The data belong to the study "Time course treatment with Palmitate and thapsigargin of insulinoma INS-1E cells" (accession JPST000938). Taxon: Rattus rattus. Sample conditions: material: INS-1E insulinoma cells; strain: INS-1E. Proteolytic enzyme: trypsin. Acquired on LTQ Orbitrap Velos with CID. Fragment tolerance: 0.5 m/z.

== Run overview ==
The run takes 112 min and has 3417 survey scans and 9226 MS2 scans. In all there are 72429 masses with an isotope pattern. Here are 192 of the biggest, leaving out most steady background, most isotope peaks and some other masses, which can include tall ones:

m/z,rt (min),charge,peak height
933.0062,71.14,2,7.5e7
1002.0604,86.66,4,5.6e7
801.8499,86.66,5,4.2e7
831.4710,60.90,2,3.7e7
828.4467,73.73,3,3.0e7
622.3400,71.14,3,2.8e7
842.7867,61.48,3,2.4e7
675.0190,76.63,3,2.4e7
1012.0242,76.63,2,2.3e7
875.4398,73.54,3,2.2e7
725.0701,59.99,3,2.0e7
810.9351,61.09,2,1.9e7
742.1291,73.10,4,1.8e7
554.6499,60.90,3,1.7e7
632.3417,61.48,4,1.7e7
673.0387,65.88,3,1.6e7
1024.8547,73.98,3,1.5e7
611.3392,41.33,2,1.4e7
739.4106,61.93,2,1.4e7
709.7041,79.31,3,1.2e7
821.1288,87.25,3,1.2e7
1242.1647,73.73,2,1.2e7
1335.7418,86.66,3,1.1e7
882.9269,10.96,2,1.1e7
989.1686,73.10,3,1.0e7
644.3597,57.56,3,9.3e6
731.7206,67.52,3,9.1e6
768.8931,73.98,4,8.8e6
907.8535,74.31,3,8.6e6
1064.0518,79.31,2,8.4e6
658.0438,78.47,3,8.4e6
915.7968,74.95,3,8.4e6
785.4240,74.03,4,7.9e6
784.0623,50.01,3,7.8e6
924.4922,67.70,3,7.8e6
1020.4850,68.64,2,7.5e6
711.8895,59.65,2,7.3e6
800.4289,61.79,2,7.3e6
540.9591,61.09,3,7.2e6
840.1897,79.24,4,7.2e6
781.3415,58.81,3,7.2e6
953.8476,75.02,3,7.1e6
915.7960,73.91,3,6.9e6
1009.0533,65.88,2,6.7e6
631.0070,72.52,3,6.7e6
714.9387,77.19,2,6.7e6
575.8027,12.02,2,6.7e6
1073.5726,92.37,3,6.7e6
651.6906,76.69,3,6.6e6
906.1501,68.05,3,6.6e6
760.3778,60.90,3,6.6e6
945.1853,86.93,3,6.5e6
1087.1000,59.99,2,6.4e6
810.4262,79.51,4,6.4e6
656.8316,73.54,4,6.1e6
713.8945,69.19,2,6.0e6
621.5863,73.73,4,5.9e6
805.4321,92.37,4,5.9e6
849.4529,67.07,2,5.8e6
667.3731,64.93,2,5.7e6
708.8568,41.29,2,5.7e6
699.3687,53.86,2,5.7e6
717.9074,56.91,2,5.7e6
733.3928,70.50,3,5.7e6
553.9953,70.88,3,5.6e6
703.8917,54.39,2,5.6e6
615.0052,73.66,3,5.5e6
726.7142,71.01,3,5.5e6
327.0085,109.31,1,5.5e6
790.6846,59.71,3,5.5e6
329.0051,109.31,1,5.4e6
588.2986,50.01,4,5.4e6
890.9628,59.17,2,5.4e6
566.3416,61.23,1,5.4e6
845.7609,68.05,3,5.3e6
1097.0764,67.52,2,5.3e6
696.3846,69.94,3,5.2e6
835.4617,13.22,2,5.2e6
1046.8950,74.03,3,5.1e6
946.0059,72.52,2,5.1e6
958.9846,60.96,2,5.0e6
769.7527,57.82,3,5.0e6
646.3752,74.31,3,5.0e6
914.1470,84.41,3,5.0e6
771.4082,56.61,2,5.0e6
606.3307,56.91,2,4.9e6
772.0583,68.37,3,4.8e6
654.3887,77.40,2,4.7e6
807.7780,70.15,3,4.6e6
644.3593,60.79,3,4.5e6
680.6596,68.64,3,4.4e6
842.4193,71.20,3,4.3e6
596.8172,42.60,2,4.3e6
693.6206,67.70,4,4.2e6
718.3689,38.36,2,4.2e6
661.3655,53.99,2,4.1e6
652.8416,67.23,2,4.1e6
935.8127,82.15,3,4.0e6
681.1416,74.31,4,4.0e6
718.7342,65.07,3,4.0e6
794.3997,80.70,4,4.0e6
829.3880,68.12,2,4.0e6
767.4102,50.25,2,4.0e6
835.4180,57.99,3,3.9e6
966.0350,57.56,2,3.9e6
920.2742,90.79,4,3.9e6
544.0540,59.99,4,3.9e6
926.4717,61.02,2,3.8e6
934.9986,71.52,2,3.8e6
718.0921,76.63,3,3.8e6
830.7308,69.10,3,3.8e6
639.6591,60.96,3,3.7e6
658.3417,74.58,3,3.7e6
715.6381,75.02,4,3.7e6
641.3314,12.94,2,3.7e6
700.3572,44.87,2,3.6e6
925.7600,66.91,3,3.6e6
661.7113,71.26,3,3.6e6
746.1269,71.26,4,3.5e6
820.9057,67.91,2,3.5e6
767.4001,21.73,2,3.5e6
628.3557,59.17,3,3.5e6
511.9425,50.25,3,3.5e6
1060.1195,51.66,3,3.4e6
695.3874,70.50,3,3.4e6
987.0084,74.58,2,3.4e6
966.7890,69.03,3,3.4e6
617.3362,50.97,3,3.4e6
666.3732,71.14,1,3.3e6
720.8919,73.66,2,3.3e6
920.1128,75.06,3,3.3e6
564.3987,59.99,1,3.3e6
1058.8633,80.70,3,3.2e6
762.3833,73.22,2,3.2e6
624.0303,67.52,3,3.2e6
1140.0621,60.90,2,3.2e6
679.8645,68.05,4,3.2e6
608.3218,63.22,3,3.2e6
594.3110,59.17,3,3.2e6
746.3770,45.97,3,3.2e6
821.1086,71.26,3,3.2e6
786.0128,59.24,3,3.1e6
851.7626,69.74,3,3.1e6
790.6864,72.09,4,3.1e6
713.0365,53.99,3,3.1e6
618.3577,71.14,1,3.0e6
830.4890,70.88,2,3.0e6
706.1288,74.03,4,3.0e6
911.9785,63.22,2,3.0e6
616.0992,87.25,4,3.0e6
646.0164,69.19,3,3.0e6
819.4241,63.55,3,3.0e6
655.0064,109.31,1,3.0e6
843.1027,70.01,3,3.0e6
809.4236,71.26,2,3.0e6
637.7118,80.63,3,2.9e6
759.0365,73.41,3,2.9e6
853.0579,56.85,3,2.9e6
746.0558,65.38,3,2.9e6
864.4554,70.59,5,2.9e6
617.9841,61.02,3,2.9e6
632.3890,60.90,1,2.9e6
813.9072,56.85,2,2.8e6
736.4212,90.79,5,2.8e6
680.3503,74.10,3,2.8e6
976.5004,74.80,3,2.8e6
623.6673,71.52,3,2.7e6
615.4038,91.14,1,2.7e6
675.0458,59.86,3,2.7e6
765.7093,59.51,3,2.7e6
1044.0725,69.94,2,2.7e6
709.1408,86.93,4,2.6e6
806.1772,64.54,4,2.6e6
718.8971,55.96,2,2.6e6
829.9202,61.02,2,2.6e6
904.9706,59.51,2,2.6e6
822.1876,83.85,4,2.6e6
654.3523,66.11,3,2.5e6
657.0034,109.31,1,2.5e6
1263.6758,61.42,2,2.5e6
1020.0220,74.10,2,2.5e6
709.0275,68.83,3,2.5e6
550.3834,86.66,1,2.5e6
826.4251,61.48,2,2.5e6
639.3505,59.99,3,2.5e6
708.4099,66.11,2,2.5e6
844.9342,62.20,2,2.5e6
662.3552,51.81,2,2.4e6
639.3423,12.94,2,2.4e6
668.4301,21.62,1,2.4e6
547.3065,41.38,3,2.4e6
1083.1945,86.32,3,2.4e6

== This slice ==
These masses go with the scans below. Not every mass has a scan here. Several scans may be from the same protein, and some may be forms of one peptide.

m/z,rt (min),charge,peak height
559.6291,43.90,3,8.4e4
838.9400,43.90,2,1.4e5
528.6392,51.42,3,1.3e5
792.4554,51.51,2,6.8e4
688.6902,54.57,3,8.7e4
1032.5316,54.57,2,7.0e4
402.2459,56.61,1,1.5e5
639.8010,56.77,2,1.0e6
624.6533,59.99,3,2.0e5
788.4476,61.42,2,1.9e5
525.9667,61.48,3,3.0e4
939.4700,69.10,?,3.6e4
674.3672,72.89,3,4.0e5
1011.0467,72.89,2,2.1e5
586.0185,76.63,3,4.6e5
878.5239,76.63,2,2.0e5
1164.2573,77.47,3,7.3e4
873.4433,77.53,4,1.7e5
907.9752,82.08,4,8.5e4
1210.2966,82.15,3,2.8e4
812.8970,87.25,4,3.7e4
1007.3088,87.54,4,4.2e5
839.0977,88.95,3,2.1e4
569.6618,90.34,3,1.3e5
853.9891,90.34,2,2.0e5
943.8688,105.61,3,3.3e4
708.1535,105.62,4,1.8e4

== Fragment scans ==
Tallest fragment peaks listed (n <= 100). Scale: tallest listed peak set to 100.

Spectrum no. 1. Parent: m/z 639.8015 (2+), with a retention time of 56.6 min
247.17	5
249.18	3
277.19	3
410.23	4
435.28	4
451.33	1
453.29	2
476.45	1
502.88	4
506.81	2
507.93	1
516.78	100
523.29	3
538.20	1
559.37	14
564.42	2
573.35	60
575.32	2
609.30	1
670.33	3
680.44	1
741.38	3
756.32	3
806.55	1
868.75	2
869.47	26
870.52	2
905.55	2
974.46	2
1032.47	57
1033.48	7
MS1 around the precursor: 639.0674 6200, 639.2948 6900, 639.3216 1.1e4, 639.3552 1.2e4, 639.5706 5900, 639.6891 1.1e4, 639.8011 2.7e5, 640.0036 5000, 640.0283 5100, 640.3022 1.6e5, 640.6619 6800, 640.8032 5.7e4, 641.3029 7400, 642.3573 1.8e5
Peak identities: b5 = 1032.47 | b4 = 869.47 | b5 iso1 = 1033.48 | y2 = 247.17 | y3 = 410.23 | b3 = 741.38 | b2 = 670.33 | b1 = 523.29 | y6 = 756.32 | b4 iso1 = 870.52
Matches:
* (+304.21)-W(+31.99)M(+15.99)AQYID [90%]

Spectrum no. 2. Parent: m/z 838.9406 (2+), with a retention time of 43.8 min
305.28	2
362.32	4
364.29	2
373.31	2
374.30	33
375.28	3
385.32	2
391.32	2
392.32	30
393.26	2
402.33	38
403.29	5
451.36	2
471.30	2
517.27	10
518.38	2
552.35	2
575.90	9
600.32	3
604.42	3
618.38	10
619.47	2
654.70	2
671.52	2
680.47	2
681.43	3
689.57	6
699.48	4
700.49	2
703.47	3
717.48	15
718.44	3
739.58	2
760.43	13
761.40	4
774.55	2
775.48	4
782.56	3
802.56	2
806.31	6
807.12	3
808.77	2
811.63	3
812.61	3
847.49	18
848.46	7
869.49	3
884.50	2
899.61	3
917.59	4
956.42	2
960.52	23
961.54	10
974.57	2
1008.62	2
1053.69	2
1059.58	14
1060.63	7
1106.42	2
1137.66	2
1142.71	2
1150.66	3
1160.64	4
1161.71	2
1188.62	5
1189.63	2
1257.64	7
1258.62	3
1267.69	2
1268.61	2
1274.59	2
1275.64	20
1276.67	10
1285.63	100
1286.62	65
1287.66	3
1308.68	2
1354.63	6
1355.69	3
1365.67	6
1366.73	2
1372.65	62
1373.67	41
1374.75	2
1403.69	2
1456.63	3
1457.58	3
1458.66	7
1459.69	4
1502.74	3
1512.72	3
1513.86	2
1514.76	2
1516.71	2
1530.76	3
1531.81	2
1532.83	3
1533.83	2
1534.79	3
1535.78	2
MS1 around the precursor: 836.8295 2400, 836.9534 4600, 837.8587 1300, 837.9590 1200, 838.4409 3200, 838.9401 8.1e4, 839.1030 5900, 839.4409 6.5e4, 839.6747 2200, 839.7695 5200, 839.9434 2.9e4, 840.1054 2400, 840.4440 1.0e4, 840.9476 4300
Peak identities: y13 = 1285.63 | y13 iso1 = 1286.62 | y4 = 402.33 | b1 = 392.32 | y10 = 960.52 | b10 = 1275.64 | y9 = 847.49 | b4 = 717.48 | y11 = 1059.58 | y8 = 760.43 | b3 = 618.38 | y10 iso1 = 961.54 | b10 iso1 = 1276.67 | y5 = 517.27 | y9 iso1 = 848.46 | y11 iso1 = 1060.63 | b10-H2O = 1257.64 | y12 = 1188.62 | y4 iso1 = 403.29 | b4-H2O = 699.48 | b6 = 917.59 | b9 = 1160.64 | y8 iso1 = 761.40 | b6-H2O = 899.61 | b3-H2O = 600.32 | y7 = 703.47 | b10-H2O iso1 = 1258.62 | b5-H2O = 812.61 | b4 iso1 = 718.44 | b13 = 1502.74 | y12 iso1 = 1189.63 | b3 iso1 = 619.47 | a5 = 802.56 | y5 iso1 = 518.38 | b1 iso1 = 393.26 | b4-H2O iso1 = 700.49 | b12 = 1403.69 | b7 = 974.57 | b9 iso1 = 1161.71
Matches:
* (+304.21)-SPEVLSGGEDGAVR [99%]

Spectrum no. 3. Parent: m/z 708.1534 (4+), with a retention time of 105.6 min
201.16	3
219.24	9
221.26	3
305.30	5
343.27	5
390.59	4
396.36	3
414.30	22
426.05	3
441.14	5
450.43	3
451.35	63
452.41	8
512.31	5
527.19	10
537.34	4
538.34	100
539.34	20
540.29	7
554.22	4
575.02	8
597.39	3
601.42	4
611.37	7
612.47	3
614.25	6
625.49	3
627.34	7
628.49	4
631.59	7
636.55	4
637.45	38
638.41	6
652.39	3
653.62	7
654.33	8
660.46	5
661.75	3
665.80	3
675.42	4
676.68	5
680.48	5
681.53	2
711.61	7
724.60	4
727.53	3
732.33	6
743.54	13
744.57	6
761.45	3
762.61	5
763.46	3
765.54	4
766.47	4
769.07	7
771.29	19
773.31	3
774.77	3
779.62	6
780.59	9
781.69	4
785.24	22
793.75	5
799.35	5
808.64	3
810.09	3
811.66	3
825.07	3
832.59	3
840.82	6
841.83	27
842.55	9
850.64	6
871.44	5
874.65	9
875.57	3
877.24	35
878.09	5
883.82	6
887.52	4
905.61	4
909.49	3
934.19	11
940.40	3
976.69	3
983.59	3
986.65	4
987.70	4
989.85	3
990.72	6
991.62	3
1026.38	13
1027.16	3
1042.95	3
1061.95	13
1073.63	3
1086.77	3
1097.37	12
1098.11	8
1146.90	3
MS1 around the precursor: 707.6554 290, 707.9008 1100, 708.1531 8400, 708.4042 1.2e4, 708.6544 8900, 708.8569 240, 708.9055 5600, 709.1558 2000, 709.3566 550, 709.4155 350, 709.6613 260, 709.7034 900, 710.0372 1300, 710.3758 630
Peak identities: y2 = 538.34 | y1 = 451.35 | y3 = 637.45 | b13²⁺ = 877.24 | b12²⁺ = 841.83 | b11²⁺ = 785.24 | b4 = 414.30 | y2 iso1 = 539.34 | b18²⁺ = 1061.95 | b17²⁺ or y15-H2O²⁺ = 1026.38 | b19²⁺ = 1097.37 | b15²⁺ = 934.19 | b5 = 527.19 | b8 = 874.65 | y1 iso1 = 452.41 | y10²⁺ = 575.02 | y3 iso1 = 638.41 | b6 = 614.25 | y5 = 779.62 | y6 = 850.64 | b3 = 343.27 | b8 iso1 = 875.57
Matches:
* (+42.01)-GDQALSFLK(+304.21)DFLAGGIAAAVSK(+304.21) [99%]

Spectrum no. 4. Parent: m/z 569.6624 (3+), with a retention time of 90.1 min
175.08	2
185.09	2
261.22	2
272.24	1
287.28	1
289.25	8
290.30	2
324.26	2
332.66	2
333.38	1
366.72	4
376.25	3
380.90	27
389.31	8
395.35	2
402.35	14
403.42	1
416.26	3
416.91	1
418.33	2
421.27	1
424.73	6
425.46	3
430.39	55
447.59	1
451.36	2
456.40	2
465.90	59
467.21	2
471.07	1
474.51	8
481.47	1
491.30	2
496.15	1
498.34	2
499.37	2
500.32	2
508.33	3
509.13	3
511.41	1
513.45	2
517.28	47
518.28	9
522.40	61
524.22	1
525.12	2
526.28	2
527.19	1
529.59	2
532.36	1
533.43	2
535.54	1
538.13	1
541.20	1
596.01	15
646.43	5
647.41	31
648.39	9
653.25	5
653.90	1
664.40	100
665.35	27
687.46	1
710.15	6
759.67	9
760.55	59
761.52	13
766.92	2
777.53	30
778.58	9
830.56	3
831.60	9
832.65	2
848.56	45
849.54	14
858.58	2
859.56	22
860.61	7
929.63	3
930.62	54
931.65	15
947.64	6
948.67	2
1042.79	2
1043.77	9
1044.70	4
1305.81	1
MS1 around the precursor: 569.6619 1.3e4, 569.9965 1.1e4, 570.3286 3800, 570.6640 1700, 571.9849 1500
Peak identities: y5 = 664.40 | b7²⁺ = 522.40 | b4 = 760.55 | b6²⁺ = 465.90 | b5²⁺ = 430.39 | b6 = 930.62 | y4 = 517.28 | y7 = 848.56 | b3 = 647.41 | y6 = 777.53 | y5 iso1 = 665.35 | b5 = 859.56 | b8²⁺ = 596.01 | b6 iso1 = 931.65 | y7 iso1 = 849.54 | y3 = 402.35 | b4 iso1 = 761.52 | y6 iso1 = 778.58 | y4 iso1 = 518.28 | b7 = 1043.77 | a5 = 831.60 | b3 iso1 = 648.39 | y2 = 289.25 | y6²⁺ = 389.31 | y8²⁺ = 474.51 | b5 iso1 = 860.61 | b10²⁺ = 710.15 | y7²⁺ = 424.73 | y8 = 947.64 | y5-H2O = 646.43 | b7 iso1 = 1044.70 | y8-H2O = 929.63 | y7-H2O = 830.56 | y4-NH3 = 500.32 | y8 iso1 = 948.67 | b1 = 418.33 | y4-H2O = 499.37 | y5²⁺ = 332.66 | b9 = 1305.81 | y3 iso1 = 403.42
Matches:
* (+304.21)-LDNLVAIFDINR [99%]

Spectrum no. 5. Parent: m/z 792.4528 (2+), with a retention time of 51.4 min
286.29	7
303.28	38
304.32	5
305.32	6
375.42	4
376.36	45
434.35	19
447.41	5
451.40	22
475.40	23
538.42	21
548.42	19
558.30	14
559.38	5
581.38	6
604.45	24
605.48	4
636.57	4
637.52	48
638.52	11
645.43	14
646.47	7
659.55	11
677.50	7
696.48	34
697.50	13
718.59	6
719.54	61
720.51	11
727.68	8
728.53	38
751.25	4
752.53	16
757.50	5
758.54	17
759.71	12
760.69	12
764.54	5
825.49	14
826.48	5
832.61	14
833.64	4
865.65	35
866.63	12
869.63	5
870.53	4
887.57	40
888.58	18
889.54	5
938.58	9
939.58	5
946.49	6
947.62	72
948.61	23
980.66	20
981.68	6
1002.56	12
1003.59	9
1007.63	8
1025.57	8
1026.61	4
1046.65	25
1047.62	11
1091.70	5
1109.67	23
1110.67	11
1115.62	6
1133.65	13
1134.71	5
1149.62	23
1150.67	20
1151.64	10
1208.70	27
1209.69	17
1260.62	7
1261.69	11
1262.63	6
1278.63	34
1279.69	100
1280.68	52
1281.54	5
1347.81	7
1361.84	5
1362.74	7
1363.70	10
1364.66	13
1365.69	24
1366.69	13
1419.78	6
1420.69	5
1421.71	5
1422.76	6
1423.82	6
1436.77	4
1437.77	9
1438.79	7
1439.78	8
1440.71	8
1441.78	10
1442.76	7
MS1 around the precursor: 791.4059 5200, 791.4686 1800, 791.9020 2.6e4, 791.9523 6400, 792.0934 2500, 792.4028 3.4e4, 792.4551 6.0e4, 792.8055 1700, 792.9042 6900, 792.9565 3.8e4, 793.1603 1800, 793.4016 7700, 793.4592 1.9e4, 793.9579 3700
Peak identities: b6 = 947.62 | b4 = 719.54 | y3 = 637.52 | b1 = 376.36 | y5 = 865.65 | y8 = 1208.70 | b7 = 1046.65 | b3 = 604.45 | b2 = 475.40 | b6 iso1 = 948.61 | y7 = 1109.67 | y1 = 451.40 | y2 = 538.42 | y6 = 980.66 | y1-NH3 = 434.35 | y8 iso1 = 1209.69 | y4 = 752.53 | b5 = 832.61 | b8 = 1133.65 | y5 iso1 = 866.63 | y3 iso1 = 638.52 | b4 iso1 = 720.51 | b7 iso1 = 1047.62 | y7 iso1 = 1110.67 | b8-H2O = 1115.62 | y6 iso1 = 981.68 | b8 iso1 = 1134.71 | a2 = 447.41 | y7-H2O = 1091.70 | b3 iso1 = 605.48 | b5 iso1 = 833.64
Matches:
* (+304.21)-AVEDLDVSK(+304.21) [90%]

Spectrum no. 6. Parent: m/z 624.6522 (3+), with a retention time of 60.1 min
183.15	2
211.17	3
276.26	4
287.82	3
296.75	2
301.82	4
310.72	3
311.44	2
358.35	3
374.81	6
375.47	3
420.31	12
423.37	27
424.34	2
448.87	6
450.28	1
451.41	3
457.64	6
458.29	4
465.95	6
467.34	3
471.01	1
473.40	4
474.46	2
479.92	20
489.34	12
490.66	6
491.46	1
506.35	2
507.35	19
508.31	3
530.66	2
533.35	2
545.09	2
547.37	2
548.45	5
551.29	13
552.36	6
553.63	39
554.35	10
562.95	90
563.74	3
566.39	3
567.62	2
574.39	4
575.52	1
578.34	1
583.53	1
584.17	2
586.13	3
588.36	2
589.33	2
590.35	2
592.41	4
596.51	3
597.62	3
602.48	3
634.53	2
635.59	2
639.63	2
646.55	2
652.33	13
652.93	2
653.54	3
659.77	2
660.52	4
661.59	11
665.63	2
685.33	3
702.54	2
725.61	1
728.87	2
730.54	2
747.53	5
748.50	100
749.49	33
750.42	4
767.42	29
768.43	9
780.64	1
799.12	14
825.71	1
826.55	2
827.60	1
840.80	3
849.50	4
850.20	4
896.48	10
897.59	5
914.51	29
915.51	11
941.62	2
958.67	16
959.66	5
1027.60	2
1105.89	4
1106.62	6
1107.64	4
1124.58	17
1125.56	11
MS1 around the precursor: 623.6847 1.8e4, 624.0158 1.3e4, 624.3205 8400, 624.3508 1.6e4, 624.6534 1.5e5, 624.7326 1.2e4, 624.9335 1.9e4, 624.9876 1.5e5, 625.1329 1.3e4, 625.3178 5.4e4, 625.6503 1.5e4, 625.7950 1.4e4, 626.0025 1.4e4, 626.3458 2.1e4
Peak identities: b4 = 748.50 | y9²⁺ = 562.95 | b7²⁺ = 553.63 | b4 iso1 = 749.49 | y7 = 914.51 | y6 = 767.42 | y3 = 423.37 | b6²⁺ = 479.92 | b2 = 507.35 | y9 = 1124.58 | b6 = 958.67 | b11²⁺ = 799.12 | y5 = 652.33 | y4 = 551.29 | b1 = 420.31 | b2-H2O = 489.34 | y9 iso1 = 1125.56 | y7 iso1 = 915.51 | b9²⁺ = 661.59 | y7-H2O = 896.48 | y6 iso1 = 768.43 | y9-H2O = 1106.62 | y4 iso1 = 552.36 | b6 iso1 = 959.66 | y7-H2O iso1 = 897.59 | y9-H2O iso1 = 1107.64 | y2 = 276.26 | a3 = 592.41 | b12²⁺ = 849.50 | b2 iso1 = 508.31 | b4-H2O = 730.54 | y8 = 1027.60 | y3 iso1 = 424.34
Matches:
* (+304.21)-DSIQPLFDTQM(+15.99)TR [99%]

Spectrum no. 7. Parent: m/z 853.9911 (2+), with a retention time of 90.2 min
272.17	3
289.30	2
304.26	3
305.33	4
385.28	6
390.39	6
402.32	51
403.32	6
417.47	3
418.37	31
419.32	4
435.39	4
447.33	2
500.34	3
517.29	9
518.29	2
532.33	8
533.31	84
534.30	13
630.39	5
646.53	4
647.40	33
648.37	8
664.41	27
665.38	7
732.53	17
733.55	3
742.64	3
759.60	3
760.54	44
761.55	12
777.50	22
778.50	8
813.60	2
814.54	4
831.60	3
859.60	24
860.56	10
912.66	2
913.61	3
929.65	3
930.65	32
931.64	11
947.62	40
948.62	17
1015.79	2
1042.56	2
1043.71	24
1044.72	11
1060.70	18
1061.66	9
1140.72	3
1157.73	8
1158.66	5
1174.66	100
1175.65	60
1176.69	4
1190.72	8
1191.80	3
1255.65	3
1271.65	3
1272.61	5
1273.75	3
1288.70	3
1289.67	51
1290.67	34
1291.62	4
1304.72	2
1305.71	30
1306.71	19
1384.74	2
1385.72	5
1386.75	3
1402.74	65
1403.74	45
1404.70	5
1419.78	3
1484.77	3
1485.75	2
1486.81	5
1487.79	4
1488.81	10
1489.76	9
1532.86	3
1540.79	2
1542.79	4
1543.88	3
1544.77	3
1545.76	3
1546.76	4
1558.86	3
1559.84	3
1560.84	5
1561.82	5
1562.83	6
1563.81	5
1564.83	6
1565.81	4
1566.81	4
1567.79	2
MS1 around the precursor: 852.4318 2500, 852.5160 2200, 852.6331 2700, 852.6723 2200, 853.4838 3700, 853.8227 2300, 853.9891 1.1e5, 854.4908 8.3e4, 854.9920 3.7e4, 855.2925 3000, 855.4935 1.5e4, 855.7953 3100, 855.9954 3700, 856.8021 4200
The same neutral mass as scan 4, in a different charge state and at about the same time. Shared peaks include scan 4's b7, b9, y2, y3, y4, y5, y6 and y8.
Peak identities: y10 = 1174.66 | b2 = 533.31 | y10 iso1 = 1175.65 | y11 = 1289.67 | y3 = 402.32 | b4 = 760.54 | y8 = 947.62 | y11 iso1 = 1290.67 | b3 = 647.40 | b6 = 930.65 | b1 = 418.37 | b9 = 1305.71 | y5 = 664.41 | b7 = 1043.71 | b5 = 859.60 | y6 = 777.50 | b9 iso1 = 1306.71 | y9 = 1060.70 | a4 = 732.53 | y8 iso1 = 948.62 | b2 iso1 = 534.30 | b4 iso1 = 761.55 | b6 iso1 = 931.64 | b7 iso1 = 1044.72 | b5 iso1 = 860.56 | y4 = 517.29 | y9 iso1 = 1061.66 | y10-NH3 = 1157.73 | b3 iso1 = 648.37 | b8 = 1190.72 | y6 iso1 = 778.50 | y5 iso1 = 665.38 | a1 = 390.39 | y3 iso1 = 403.32 | y3-NH3 = 385.28 | b3-NH3 = 630.39 | y10-NH3 iso1 = 1158.66 | b1 iso1 = 419.32 | y4-NH3 = 500.34 | b8 iso1 = 1191.80 | b4-H2O = 742.64 | b9-NH3 = 1288.70 | y8-H2O = 929.65 | y11-H2O = 1271.65 | y2-NH3 = 272.17 | b6-NH3 = 913.61 | b11 = 1532.86 | y2 = 289.30 | y4 iso1 = 518.29 | b6-H2O = 912.66
Matches:
* (+304.21)-LDNLVAIFDINR [99%]

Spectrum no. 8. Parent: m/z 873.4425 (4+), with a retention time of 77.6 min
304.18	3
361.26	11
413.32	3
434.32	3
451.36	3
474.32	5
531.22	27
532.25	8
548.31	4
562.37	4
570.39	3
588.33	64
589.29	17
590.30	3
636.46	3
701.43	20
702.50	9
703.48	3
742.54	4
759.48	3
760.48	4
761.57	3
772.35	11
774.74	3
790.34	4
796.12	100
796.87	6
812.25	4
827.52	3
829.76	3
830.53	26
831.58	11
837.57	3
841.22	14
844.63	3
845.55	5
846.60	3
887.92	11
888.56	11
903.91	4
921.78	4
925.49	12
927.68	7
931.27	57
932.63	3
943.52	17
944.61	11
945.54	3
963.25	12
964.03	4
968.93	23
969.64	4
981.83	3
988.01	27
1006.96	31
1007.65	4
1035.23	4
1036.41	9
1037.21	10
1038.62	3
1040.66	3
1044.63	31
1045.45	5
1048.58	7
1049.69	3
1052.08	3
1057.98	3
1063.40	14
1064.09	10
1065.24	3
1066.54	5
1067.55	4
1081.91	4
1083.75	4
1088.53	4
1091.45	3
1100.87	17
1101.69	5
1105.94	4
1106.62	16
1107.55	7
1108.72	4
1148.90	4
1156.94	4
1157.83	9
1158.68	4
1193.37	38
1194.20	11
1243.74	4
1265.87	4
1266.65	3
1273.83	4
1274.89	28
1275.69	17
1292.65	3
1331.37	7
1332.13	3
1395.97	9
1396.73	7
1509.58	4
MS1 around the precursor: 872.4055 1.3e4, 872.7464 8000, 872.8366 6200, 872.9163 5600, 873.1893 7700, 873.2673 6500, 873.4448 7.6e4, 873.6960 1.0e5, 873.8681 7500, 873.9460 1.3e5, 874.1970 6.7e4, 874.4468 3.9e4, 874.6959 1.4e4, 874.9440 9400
Peak identities: y6 = 588.33 | b15²⁺ = 1193.37 | b16²⁺ = 1274.89 | y5 = 531.22 | y8 = 830.53 | y7 = 701.43 | b13²⁺ = 1100.87 | y9 = 943.52 | y6 iso1 = 589.29 | y10 = 1106.62 | b11²⁺ = 963.25 | y9-H2O = 925.49 | y3 = 361.26 | y9 iso1 = 944.61 | y8 iso1 = 831.58 | b4 = 772.35 | y7 iso1 = 702.50 | b12²⁺ = 1036.41 | b18²⁺ = 1395.97 | b14²⁺ = 1157.83 | y5 iso1 = 532.25 | b17²⁺ = 1331.37 | y10 iso1 = 1107.55 | y4 = 474.32 | b2 = 562.37 | y2 = 304.18 | b1 = 434.32 | b8 = 1292.65 | y6-H2O = 570.39
Matches:
* (+304.21)-EQPLDEEM(+15.99)K(+304.21)EAFQNAYLELGGLGER [99%]

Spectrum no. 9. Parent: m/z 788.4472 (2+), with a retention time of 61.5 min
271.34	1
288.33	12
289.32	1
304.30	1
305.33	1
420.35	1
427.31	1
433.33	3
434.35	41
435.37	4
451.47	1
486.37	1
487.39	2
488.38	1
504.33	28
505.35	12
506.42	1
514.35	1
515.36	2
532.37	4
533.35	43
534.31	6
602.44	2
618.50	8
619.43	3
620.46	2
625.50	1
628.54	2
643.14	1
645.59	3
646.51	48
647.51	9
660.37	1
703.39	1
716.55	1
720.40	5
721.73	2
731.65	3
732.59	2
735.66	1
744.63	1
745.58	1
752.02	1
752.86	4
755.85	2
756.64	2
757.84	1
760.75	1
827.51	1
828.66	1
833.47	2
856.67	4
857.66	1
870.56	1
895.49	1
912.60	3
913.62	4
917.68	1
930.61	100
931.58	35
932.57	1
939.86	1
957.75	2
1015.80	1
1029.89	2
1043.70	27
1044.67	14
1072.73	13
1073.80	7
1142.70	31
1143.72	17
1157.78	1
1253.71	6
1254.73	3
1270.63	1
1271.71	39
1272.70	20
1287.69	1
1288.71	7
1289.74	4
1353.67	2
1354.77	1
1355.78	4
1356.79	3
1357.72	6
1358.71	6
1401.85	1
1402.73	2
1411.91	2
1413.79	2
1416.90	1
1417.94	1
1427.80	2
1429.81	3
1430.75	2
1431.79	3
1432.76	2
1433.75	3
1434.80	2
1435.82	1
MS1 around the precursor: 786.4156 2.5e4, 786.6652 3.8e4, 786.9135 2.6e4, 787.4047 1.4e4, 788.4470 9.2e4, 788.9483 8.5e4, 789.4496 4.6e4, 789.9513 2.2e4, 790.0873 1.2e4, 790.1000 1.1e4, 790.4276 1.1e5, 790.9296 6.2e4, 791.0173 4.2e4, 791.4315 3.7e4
Peak identities: y8 = 930.61 | b3 = 646.51 | b2 = 533.35 | b1 = 434.35 | y8 iso1 = 931.58 | y10 = 1142.70 | y4 = 504.33 | y9 = 1043.70 | y10 iso1 = 1143.72 | y9 iso1 = 1044.67 | b7 = 1072.73 | y2 = 288.33 | b3 iso1 = 647.51 | a3 = 618.50 | b7 iso1 = 1073.80 | b9 = 1288.71 | b2 iso1 = 534.31 | y6 = 720.40 | y8-NH3 = 913.62 | b1 iso1 = 435.37 | b9 iso1 = 1289.74 | b5 = 856.67 | y8-H2O = 912.60 | y7 = 833.47 | b3-H2O = 628.54 | b5 iso1 = 857.66
Matches:
* (+304.21)-EVIPITDSELR [99%]

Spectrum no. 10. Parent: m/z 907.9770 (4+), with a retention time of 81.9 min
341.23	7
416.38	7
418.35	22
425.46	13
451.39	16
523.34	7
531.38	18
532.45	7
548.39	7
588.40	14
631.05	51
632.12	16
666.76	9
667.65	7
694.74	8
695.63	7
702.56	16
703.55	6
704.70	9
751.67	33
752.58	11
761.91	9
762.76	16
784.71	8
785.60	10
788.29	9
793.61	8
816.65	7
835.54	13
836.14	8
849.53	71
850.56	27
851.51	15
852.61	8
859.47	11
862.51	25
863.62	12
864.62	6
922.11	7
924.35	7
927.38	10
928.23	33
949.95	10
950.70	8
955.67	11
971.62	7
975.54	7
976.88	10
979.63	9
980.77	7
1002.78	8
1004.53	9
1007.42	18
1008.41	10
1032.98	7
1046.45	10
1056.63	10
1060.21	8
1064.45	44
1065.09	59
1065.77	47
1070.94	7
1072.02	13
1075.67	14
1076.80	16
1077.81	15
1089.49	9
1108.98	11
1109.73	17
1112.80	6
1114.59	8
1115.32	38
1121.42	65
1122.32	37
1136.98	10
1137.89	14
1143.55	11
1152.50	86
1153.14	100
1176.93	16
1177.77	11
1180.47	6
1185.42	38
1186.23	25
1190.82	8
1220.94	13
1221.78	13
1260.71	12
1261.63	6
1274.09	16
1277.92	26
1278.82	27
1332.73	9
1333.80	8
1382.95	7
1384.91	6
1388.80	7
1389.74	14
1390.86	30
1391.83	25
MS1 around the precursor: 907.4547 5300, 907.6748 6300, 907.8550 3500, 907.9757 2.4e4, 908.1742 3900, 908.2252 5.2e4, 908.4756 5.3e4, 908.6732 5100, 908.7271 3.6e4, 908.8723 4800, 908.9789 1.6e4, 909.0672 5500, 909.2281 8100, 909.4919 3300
Peak identities: b5 = 849.53 | y16²⁺ = 1121.42 | b9²⁺ = 631.05 | y15²⁺ = 1064.45 | y17²⁺ = 1185.42 | b11²⁺ = 751.67 | y21²⁺ or y9-NH3 = 1390.86 | b5 iso1 = 850.56 | y19²⁺ = 1277.92 | y7 = 862.51 | b1 = 418.35 | y14²⁺ = 1007.42 | b2 = 531.38 | b4 = 702.56 | b3 = 588.40 | b7 = 1075.67 | y11²⁺ = 835.54 | y18²⁺ = 1220.94 | y7 iso1 = 863.62 | b9 = 1260.71 | y13²⁺ = 949.95 | b2 iso1 = 532.45 | y4 = 548.39 | b15-H2O²⁺ = 971.62 | y8 = 975.54 | b10 = 1388.80 | b4 iso1 = 703.55 | b9 iso1 = 1261.63
Matches:
* (+304.21)-LLGNM(+15.99)PENAQIDDDLFDK(+304.21)INEAM(+15.99)LIR [99%]

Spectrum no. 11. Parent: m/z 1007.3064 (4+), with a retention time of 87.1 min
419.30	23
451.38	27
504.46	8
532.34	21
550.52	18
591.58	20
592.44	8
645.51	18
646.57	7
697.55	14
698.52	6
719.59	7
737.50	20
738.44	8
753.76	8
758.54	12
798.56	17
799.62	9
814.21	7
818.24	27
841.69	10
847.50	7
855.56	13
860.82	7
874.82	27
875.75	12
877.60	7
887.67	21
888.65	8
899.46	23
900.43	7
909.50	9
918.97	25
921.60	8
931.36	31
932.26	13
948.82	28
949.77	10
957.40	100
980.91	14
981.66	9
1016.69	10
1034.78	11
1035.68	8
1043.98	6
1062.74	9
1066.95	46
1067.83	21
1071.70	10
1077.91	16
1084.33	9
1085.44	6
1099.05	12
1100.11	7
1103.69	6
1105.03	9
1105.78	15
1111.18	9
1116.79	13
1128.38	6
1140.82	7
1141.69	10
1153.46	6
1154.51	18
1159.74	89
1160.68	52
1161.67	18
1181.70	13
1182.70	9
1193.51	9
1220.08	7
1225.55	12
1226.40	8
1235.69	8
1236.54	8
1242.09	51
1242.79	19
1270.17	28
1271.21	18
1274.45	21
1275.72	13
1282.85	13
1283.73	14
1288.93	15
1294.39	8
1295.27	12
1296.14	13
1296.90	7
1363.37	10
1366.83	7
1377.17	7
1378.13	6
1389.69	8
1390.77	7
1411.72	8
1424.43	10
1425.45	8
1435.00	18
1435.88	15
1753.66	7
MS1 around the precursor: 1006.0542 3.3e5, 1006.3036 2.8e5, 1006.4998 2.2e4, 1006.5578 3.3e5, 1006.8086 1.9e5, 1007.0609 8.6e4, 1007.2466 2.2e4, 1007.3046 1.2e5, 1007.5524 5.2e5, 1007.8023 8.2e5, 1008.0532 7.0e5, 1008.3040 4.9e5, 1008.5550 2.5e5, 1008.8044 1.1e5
Peak identities: none
Matches: no confident match

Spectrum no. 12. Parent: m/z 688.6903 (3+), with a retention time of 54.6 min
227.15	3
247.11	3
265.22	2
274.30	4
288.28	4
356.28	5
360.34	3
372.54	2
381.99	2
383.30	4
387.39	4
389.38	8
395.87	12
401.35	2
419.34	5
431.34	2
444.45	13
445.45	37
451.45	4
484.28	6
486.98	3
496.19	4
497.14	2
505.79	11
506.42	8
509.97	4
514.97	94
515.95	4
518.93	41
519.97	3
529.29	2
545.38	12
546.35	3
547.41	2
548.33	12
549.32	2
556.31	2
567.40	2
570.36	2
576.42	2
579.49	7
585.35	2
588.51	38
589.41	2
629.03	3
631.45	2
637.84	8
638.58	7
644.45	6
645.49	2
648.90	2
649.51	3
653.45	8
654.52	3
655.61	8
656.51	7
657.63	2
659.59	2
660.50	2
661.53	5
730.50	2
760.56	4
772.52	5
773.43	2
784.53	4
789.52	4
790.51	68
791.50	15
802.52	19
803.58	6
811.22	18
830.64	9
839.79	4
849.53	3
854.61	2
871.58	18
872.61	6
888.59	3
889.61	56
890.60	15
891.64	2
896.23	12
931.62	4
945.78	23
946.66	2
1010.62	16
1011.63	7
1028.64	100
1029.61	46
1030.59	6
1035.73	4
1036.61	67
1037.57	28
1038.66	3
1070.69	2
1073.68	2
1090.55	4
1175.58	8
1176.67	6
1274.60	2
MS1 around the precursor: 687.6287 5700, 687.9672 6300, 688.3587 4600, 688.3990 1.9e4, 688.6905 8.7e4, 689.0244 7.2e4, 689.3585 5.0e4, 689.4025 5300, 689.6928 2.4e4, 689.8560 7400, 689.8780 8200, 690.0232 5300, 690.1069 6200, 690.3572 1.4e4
Peak identities: y9 = 1028.64 | y9²⁺ = 514.97 | b4 = 790.51 | b6 = 1036.61 | b5 = 889.61 | y9 iso1 = 1029.61 | b6²⁺ = 518.93 | y10²⁺ = 588.51 | b5²⁺ = 445.45 | b6 iso1 = 1037.57 | b14²⁺ = 945.78 | y7 = 802.52 | b5-H2O = 871.58 | b11²⁺ = 811.22 | y9-H2O = 1010.62 | b5 iso1 = 890.60 | b4 iso1 = 791.50 | y4 = 444.45 | b13²⁺ = 896.23 | y5 = 545.38 | b2 = 548.33 | b4²⁺ = 395.87 | y9-H2O²⁺ = 505.79 | b12-H2O²⁺ = 830.64 | y10 = 1175.58 | y10 iso1 = 1176.67 | y7 iso1 = 803.58 | b4-H2O = 772.52 | b1 = 419.34 | y2 = 274.30 | y7-H2O = 784.53 | y3 = 387.39 | y8 = 931.62 | a3 = 649.51 | y5 iso1 = 546.35 | b7²⁺ = 567.40 | b2 iso1 = 549.32
Matches:
* (+304.21)-NEEIVM(+15.99)PEEQTGLVR [99%]

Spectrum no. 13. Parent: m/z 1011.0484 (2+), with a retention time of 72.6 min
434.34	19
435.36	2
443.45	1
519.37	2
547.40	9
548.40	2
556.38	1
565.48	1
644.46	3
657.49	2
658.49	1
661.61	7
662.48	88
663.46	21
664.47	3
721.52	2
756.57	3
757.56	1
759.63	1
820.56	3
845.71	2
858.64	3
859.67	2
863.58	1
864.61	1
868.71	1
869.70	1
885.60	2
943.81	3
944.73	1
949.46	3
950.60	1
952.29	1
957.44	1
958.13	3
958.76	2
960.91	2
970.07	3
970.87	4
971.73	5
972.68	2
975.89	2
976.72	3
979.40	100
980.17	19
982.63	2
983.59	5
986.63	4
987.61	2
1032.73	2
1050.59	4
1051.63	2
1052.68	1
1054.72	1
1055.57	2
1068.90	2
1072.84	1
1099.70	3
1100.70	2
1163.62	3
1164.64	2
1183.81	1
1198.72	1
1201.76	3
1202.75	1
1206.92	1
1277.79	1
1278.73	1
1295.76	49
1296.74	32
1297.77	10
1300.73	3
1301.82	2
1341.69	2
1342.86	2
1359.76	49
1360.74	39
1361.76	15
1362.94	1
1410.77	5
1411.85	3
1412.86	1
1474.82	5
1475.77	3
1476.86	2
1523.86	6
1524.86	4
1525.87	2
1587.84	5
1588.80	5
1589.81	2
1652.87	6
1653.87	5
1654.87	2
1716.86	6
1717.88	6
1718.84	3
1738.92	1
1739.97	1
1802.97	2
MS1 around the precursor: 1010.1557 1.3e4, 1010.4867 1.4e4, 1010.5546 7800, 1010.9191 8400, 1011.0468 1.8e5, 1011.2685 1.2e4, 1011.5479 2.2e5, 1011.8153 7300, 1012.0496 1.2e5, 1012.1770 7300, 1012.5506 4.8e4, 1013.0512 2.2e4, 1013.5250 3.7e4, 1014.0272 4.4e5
Peak identities: b3 = 662.48 | y12 = 1359.76 | y12 iso1 = 1360.74 | b3 iso1 = 663.46 | b1 = 434.34 | b2 = 547.40 | b6 = 971.73 | y14 = 1587.84 | y13 = 1474.82 | y14 iso1 = 1588.80 | y9 = 1050.59 | b5 = 858.64 | b9 = 1300.73 | y13 iso1 = 1475.77 | y10 = 1163.62 | b3-H2O = 644.46 | y7 = 820.56 | y8 = 949.46 | b8 = 1201.76 | y9 iso1 = 1051.63 | b1 iso1 = 435.36 | b2 iso1 = 548.40 | y6 = 721.52 | b9 iso1 = 1301.82 | b5 iso1 = 859.67 | b6 iso1 = 972.68 | y10 iso1 = 1164.64 | b8 iso1 = 1202.75 | y8 iso1 = 950.60
Matches:
* (+304.21)-ELDPVLTEVTLM(+15.99)NAR [99%]

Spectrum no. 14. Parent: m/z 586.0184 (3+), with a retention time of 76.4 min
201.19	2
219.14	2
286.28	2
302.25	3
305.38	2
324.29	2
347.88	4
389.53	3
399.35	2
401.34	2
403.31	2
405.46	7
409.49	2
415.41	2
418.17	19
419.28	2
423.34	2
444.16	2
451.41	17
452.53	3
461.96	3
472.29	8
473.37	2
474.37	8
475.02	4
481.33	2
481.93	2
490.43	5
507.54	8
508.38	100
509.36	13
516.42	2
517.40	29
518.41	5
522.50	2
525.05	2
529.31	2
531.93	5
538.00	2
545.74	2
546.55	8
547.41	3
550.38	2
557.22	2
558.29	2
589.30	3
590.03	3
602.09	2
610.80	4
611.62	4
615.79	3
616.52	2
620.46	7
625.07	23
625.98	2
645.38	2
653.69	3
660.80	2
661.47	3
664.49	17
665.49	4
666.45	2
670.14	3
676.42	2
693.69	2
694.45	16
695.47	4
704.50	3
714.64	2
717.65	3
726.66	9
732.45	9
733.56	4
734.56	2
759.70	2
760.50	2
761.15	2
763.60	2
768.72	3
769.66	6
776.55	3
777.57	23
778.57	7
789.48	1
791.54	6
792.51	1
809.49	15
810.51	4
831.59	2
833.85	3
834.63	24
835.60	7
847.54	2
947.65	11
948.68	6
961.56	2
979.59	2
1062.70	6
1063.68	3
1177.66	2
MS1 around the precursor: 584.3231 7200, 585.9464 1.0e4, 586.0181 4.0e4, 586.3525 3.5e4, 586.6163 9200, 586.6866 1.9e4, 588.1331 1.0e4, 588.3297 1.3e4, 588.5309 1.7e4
Peak identities: y2 = 508.38 | b2 = 517.40 | b5 = 834.63 | b4 = 777.57 | b9²⁺ = 625.07 | b5²⁺ or b1 = 418.17 | y1 = 451.41 | b3 = 664.49 | y4 = 694.45 | y5 = 809.49 | y2 iso1 = 509.36 | b6 = 947.65 | b6²⁺ = 474.37 | y5²⁺ = 405.46 | b4 iso1 = 778.57 | b5 iso1 = 835.60 | y9²⁺ = 620.46 | b7 = 1062.70 | b6 iso1 = 948.68 | b7²⁺ = 531.93 | b2 iso1 = 518.41 | y5 iso1 = 810.51 | b3 iso1 = 665.49 | y4 iso1 = 695.47 | y1 iso1 = 452.53 | b7 iso1 = 1063.68 | y6²⁺ = 461.96 | y10²⁺ = 670.14
Matches:
* (+304.21)-LVFLGLDN(+0.98)AGK(+304.21) [98%]

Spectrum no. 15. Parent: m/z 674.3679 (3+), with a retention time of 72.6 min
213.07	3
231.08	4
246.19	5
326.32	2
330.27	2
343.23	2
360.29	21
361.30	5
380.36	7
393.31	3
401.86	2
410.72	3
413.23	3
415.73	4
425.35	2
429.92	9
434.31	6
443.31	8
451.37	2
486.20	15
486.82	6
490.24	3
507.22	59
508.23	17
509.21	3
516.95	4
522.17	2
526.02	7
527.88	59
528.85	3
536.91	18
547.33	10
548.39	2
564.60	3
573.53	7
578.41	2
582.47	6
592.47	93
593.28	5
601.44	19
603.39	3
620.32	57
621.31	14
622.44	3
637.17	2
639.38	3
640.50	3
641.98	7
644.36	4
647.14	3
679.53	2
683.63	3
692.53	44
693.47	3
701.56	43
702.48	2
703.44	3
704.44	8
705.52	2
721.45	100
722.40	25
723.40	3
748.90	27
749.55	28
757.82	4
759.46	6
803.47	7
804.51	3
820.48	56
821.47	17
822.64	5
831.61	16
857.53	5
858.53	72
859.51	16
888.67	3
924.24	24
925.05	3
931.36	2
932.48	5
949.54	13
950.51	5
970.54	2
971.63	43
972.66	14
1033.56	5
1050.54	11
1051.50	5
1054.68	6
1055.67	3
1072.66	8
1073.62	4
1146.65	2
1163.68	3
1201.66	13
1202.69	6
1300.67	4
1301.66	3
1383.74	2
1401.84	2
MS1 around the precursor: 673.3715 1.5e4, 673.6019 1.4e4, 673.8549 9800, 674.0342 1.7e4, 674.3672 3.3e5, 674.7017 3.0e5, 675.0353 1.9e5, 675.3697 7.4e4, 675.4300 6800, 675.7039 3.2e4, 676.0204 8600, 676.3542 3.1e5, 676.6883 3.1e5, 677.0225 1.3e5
The same neutral mass as scan 13, at another charge and at about the same time. The peaks in common include scan 13's b5, b6, b8, y6, y7, y8, y9 and y10.
Peak identities: y6 = 721.45 | b8-H2O²⁺ = 592.47 | b5 = 858.53 | y4 = 507.22 | b7-H2O²⁺ = 527.88 | y5 = 620.32 | y7 = 820.48 | b10-H2O²⁺ = 692.53 | b10²⁺ = 701.56 | b6 = 971.63 | b11-H2O²⁺ = 748.90 | y6 iso1 = 722.40 | b14²⁺ = 924.24 | y3 = 360.29 | b8²⁺ = 601.44 | b7²⁺ = 536.91 | y7 iso1 = 821.47 | y4 iso1 = 508.23 | b12²⁺ = 831.61 | b5 iso1 = 859.51 | y5 iso1 = 621.31 | b6 iso1 = 972.66 | y8 = 949.54 | b8 = 1201.66 | y9 = 1050.54 | b2 = 547.33 | b5²⁺ = 429.92 | b7 = 1072.66 | y7-NH3 = 803.47 | y9²⁺ = 526.02 | b1 = 434.31 | b7-H2O = 1054.68 | y10²⁺ = 582.47 | b4 = 759.46 | b8 iso1 = 1202.69 | y9-NH3 = 1033.56 | y8-NH3 = 932.48 | y8 iso1 = 950.51 | y9 iso1 = 1051.50 | y2 = 246.19 | b3-H2O = 644.36 | b7 iso1 = 1073.62 | y7-NH3 iso1 = 804.51 | y4-NH3 = 490.24 | b13²⁺ = 888.67 | y10 = 1163.68 | y6-H2O = 703.44 | y7²⁺ = 410.72 | b7-H2O iso1 = 1055.67 | y10-NH3 = 1146.65 | y3-NH3 = 343.23 | b2 iso1 = 548.39 | b10 = 1401.84
Matches:
* (+304.21)-ELDPVLTEVTLM(+15.99)NAR [99%]

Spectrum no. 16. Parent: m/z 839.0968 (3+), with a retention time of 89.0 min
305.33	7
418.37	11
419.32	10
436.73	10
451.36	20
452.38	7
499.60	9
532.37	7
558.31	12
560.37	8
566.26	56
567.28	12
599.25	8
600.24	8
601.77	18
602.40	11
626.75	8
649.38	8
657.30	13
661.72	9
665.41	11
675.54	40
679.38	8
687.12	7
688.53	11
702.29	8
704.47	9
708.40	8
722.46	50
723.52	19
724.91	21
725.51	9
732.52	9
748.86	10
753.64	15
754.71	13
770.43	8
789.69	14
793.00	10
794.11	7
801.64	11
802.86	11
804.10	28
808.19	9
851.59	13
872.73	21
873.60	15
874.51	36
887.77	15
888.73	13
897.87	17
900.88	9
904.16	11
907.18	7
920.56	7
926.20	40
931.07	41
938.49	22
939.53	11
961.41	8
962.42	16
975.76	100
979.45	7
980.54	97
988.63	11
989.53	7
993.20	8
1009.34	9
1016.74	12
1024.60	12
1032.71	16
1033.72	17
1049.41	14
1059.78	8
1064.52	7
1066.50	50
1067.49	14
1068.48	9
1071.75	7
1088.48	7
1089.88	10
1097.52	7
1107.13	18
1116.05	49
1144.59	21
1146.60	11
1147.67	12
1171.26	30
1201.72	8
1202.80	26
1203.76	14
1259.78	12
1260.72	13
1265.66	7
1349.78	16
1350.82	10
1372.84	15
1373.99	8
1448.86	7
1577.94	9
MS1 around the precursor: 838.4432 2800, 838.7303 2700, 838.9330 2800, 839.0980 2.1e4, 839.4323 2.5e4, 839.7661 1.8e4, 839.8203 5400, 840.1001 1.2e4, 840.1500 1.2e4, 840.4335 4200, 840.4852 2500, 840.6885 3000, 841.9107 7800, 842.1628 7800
Peak identities: b16²⁺ = 975.76 | y4 = 566.26 | y6 = 722.46 | b15²⁺ = 926.20 | b10²⁺ = 675.54 | b19²⁺ = 1171.26 | b9 = 1202.80 | y8 = 938.49 | b6 = 872.73 | y3 = 451.36 | y6 iso1 = 723.52 | b14²⁺ = 897.87 | b10 = 1349.78 | b7 = 1032.71 | b6 iso1 = 873.60 | b12²⁺ = 789.69 | b9 iso1 = 1203.76 | y11²⁺ = 657.30 | y7 = 851.59 | y4 iso1 = 567.28 | b4 = 688.53 | b5 = 801.64 | y5 = 665.41 | y8 iso1 = 939.53 | b10 iso1 = 1350.82 | b12 = 1577.94 | y6-H2O = 704.47 | y3 iso1 = 452.38 | y8-H2O = 920.56 | b8-H2O = 1071.75 | b11 = 1448.86
Matches:
* (+304.21)-QLAALAC(+57.02)GLFVESEGVDFER [99%]

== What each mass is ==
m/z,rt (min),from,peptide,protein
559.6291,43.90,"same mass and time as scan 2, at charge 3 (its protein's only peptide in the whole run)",(+304.21)-SPEVLSGGEDGAVR,Thoc6 (rests on one peptide)
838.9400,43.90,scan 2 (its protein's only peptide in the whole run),(+304.21)-SPEVLSGGEDGAVR,Thoc6 (rests on one peptide)
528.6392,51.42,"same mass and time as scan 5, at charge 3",(+304.21)-AVEDLDVSK(+304.21),Utp20
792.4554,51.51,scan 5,(+304.21)-AVEDLDVSK(+304.21),Utp20
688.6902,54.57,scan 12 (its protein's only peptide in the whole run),(+304.21)-NEEIVM(+15.99)PEEQTGLVR,Gbf1 (rests on one peptide)
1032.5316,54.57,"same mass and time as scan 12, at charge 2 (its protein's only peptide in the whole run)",(+304.21)-NEEIVM(+15.99)PEEQTGLVR,Gbf1 (rests on one peptide)
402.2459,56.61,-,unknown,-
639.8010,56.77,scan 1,(+304.21)-W(+31.99)M(+15.99)AQYID,Sar1b
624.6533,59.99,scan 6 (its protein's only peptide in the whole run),(+304.21)-DSIQPLFDTQM(+15.99)TR,Cul9 (rests on one peptide)
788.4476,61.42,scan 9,(+304.21)-EVIPITDSELR,Ppp4r3b
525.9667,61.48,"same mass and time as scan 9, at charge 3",(+304.21)-EVIPITDSELR,Ppp4r3b
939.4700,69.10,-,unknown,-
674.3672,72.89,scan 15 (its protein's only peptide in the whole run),(+304.21)-ELDPVLTEVTLM(+15.99)NAR,Cog4 (rests on one peptide)
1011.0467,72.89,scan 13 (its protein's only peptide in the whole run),(+304.21)-ELDPVLTEVTLM(+15.99)NAR,Cog4 (rests on one peptide)
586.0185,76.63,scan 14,(+304.21)-LVFLGLDN(+0.98)AGK(+304.21),Sar1b
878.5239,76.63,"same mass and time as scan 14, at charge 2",(+304.21)-LVFLGLDN(+0.98)AGK(+304.21),Sar1b
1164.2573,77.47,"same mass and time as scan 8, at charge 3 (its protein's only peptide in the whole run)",(+304.21)-EQPLDEEM(+15.99)K(+304.21)EAFQNAYLELGGLGER,Atp1a3 (rests on one peptide)
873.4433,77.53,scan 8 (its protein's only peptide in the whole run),(+304.21)-EQPLDEEM(+15.99)K(+304.21)EAFQNAYLELGGLGER,Atp1a3 (rests on one peptide)
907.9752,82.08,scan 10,(+304.21)-LLGNM(+15.99)PENAQIDDDLFDK(+304.21)INEAM(+15.99)LIR,Ncapg
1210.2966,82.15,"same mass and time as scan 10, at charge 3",(+304.21)-LLGNM(+15.99)PENAQIDDDLFDK(+304.21)INEAM(+15.99)LIR,Ncapg
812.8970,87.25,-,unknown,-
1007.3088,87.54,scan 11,unknown,-
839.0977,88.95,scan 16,(+304.21)-QLAALAC(+57.02)GLFVESEGVDFER,Utp20
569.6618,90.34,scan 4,(+304.21)-LDNLVAIFDINR,Tkt
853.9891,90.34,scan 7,(+304.21)-LDNLVAIFDINR,Tkt
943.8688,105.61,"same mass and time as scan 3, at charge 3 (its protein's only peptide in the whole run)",(+42.01)-GDQALSFLK(+304.21)DFLAGGIAAAVSK(+304.21),Slc25a4 (rests on one peptide)
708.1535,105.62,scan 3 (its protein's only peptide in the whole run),(+42.01)-GDQALSFLK(+304.21)DFLAGGIAAAVSK(+304.21),Slc25a4 (rests on one peptide)

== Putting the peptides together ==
- Scans 1 and 14: 2 peptides of Small COPII coat GTPase SAR1B (Sar1b, Q5HZY2, Rattus norvegicus). These scans cover residues 28-38 and 192-198 of its 198 residues.
- Scans 5 and 16: 2 peptides of UTP20 small subunit processome component (Utp20, F1LXT3, Rattus norvegicus). These scans cover residues 1079-1087 and 2389-2408 of its 2795 residues.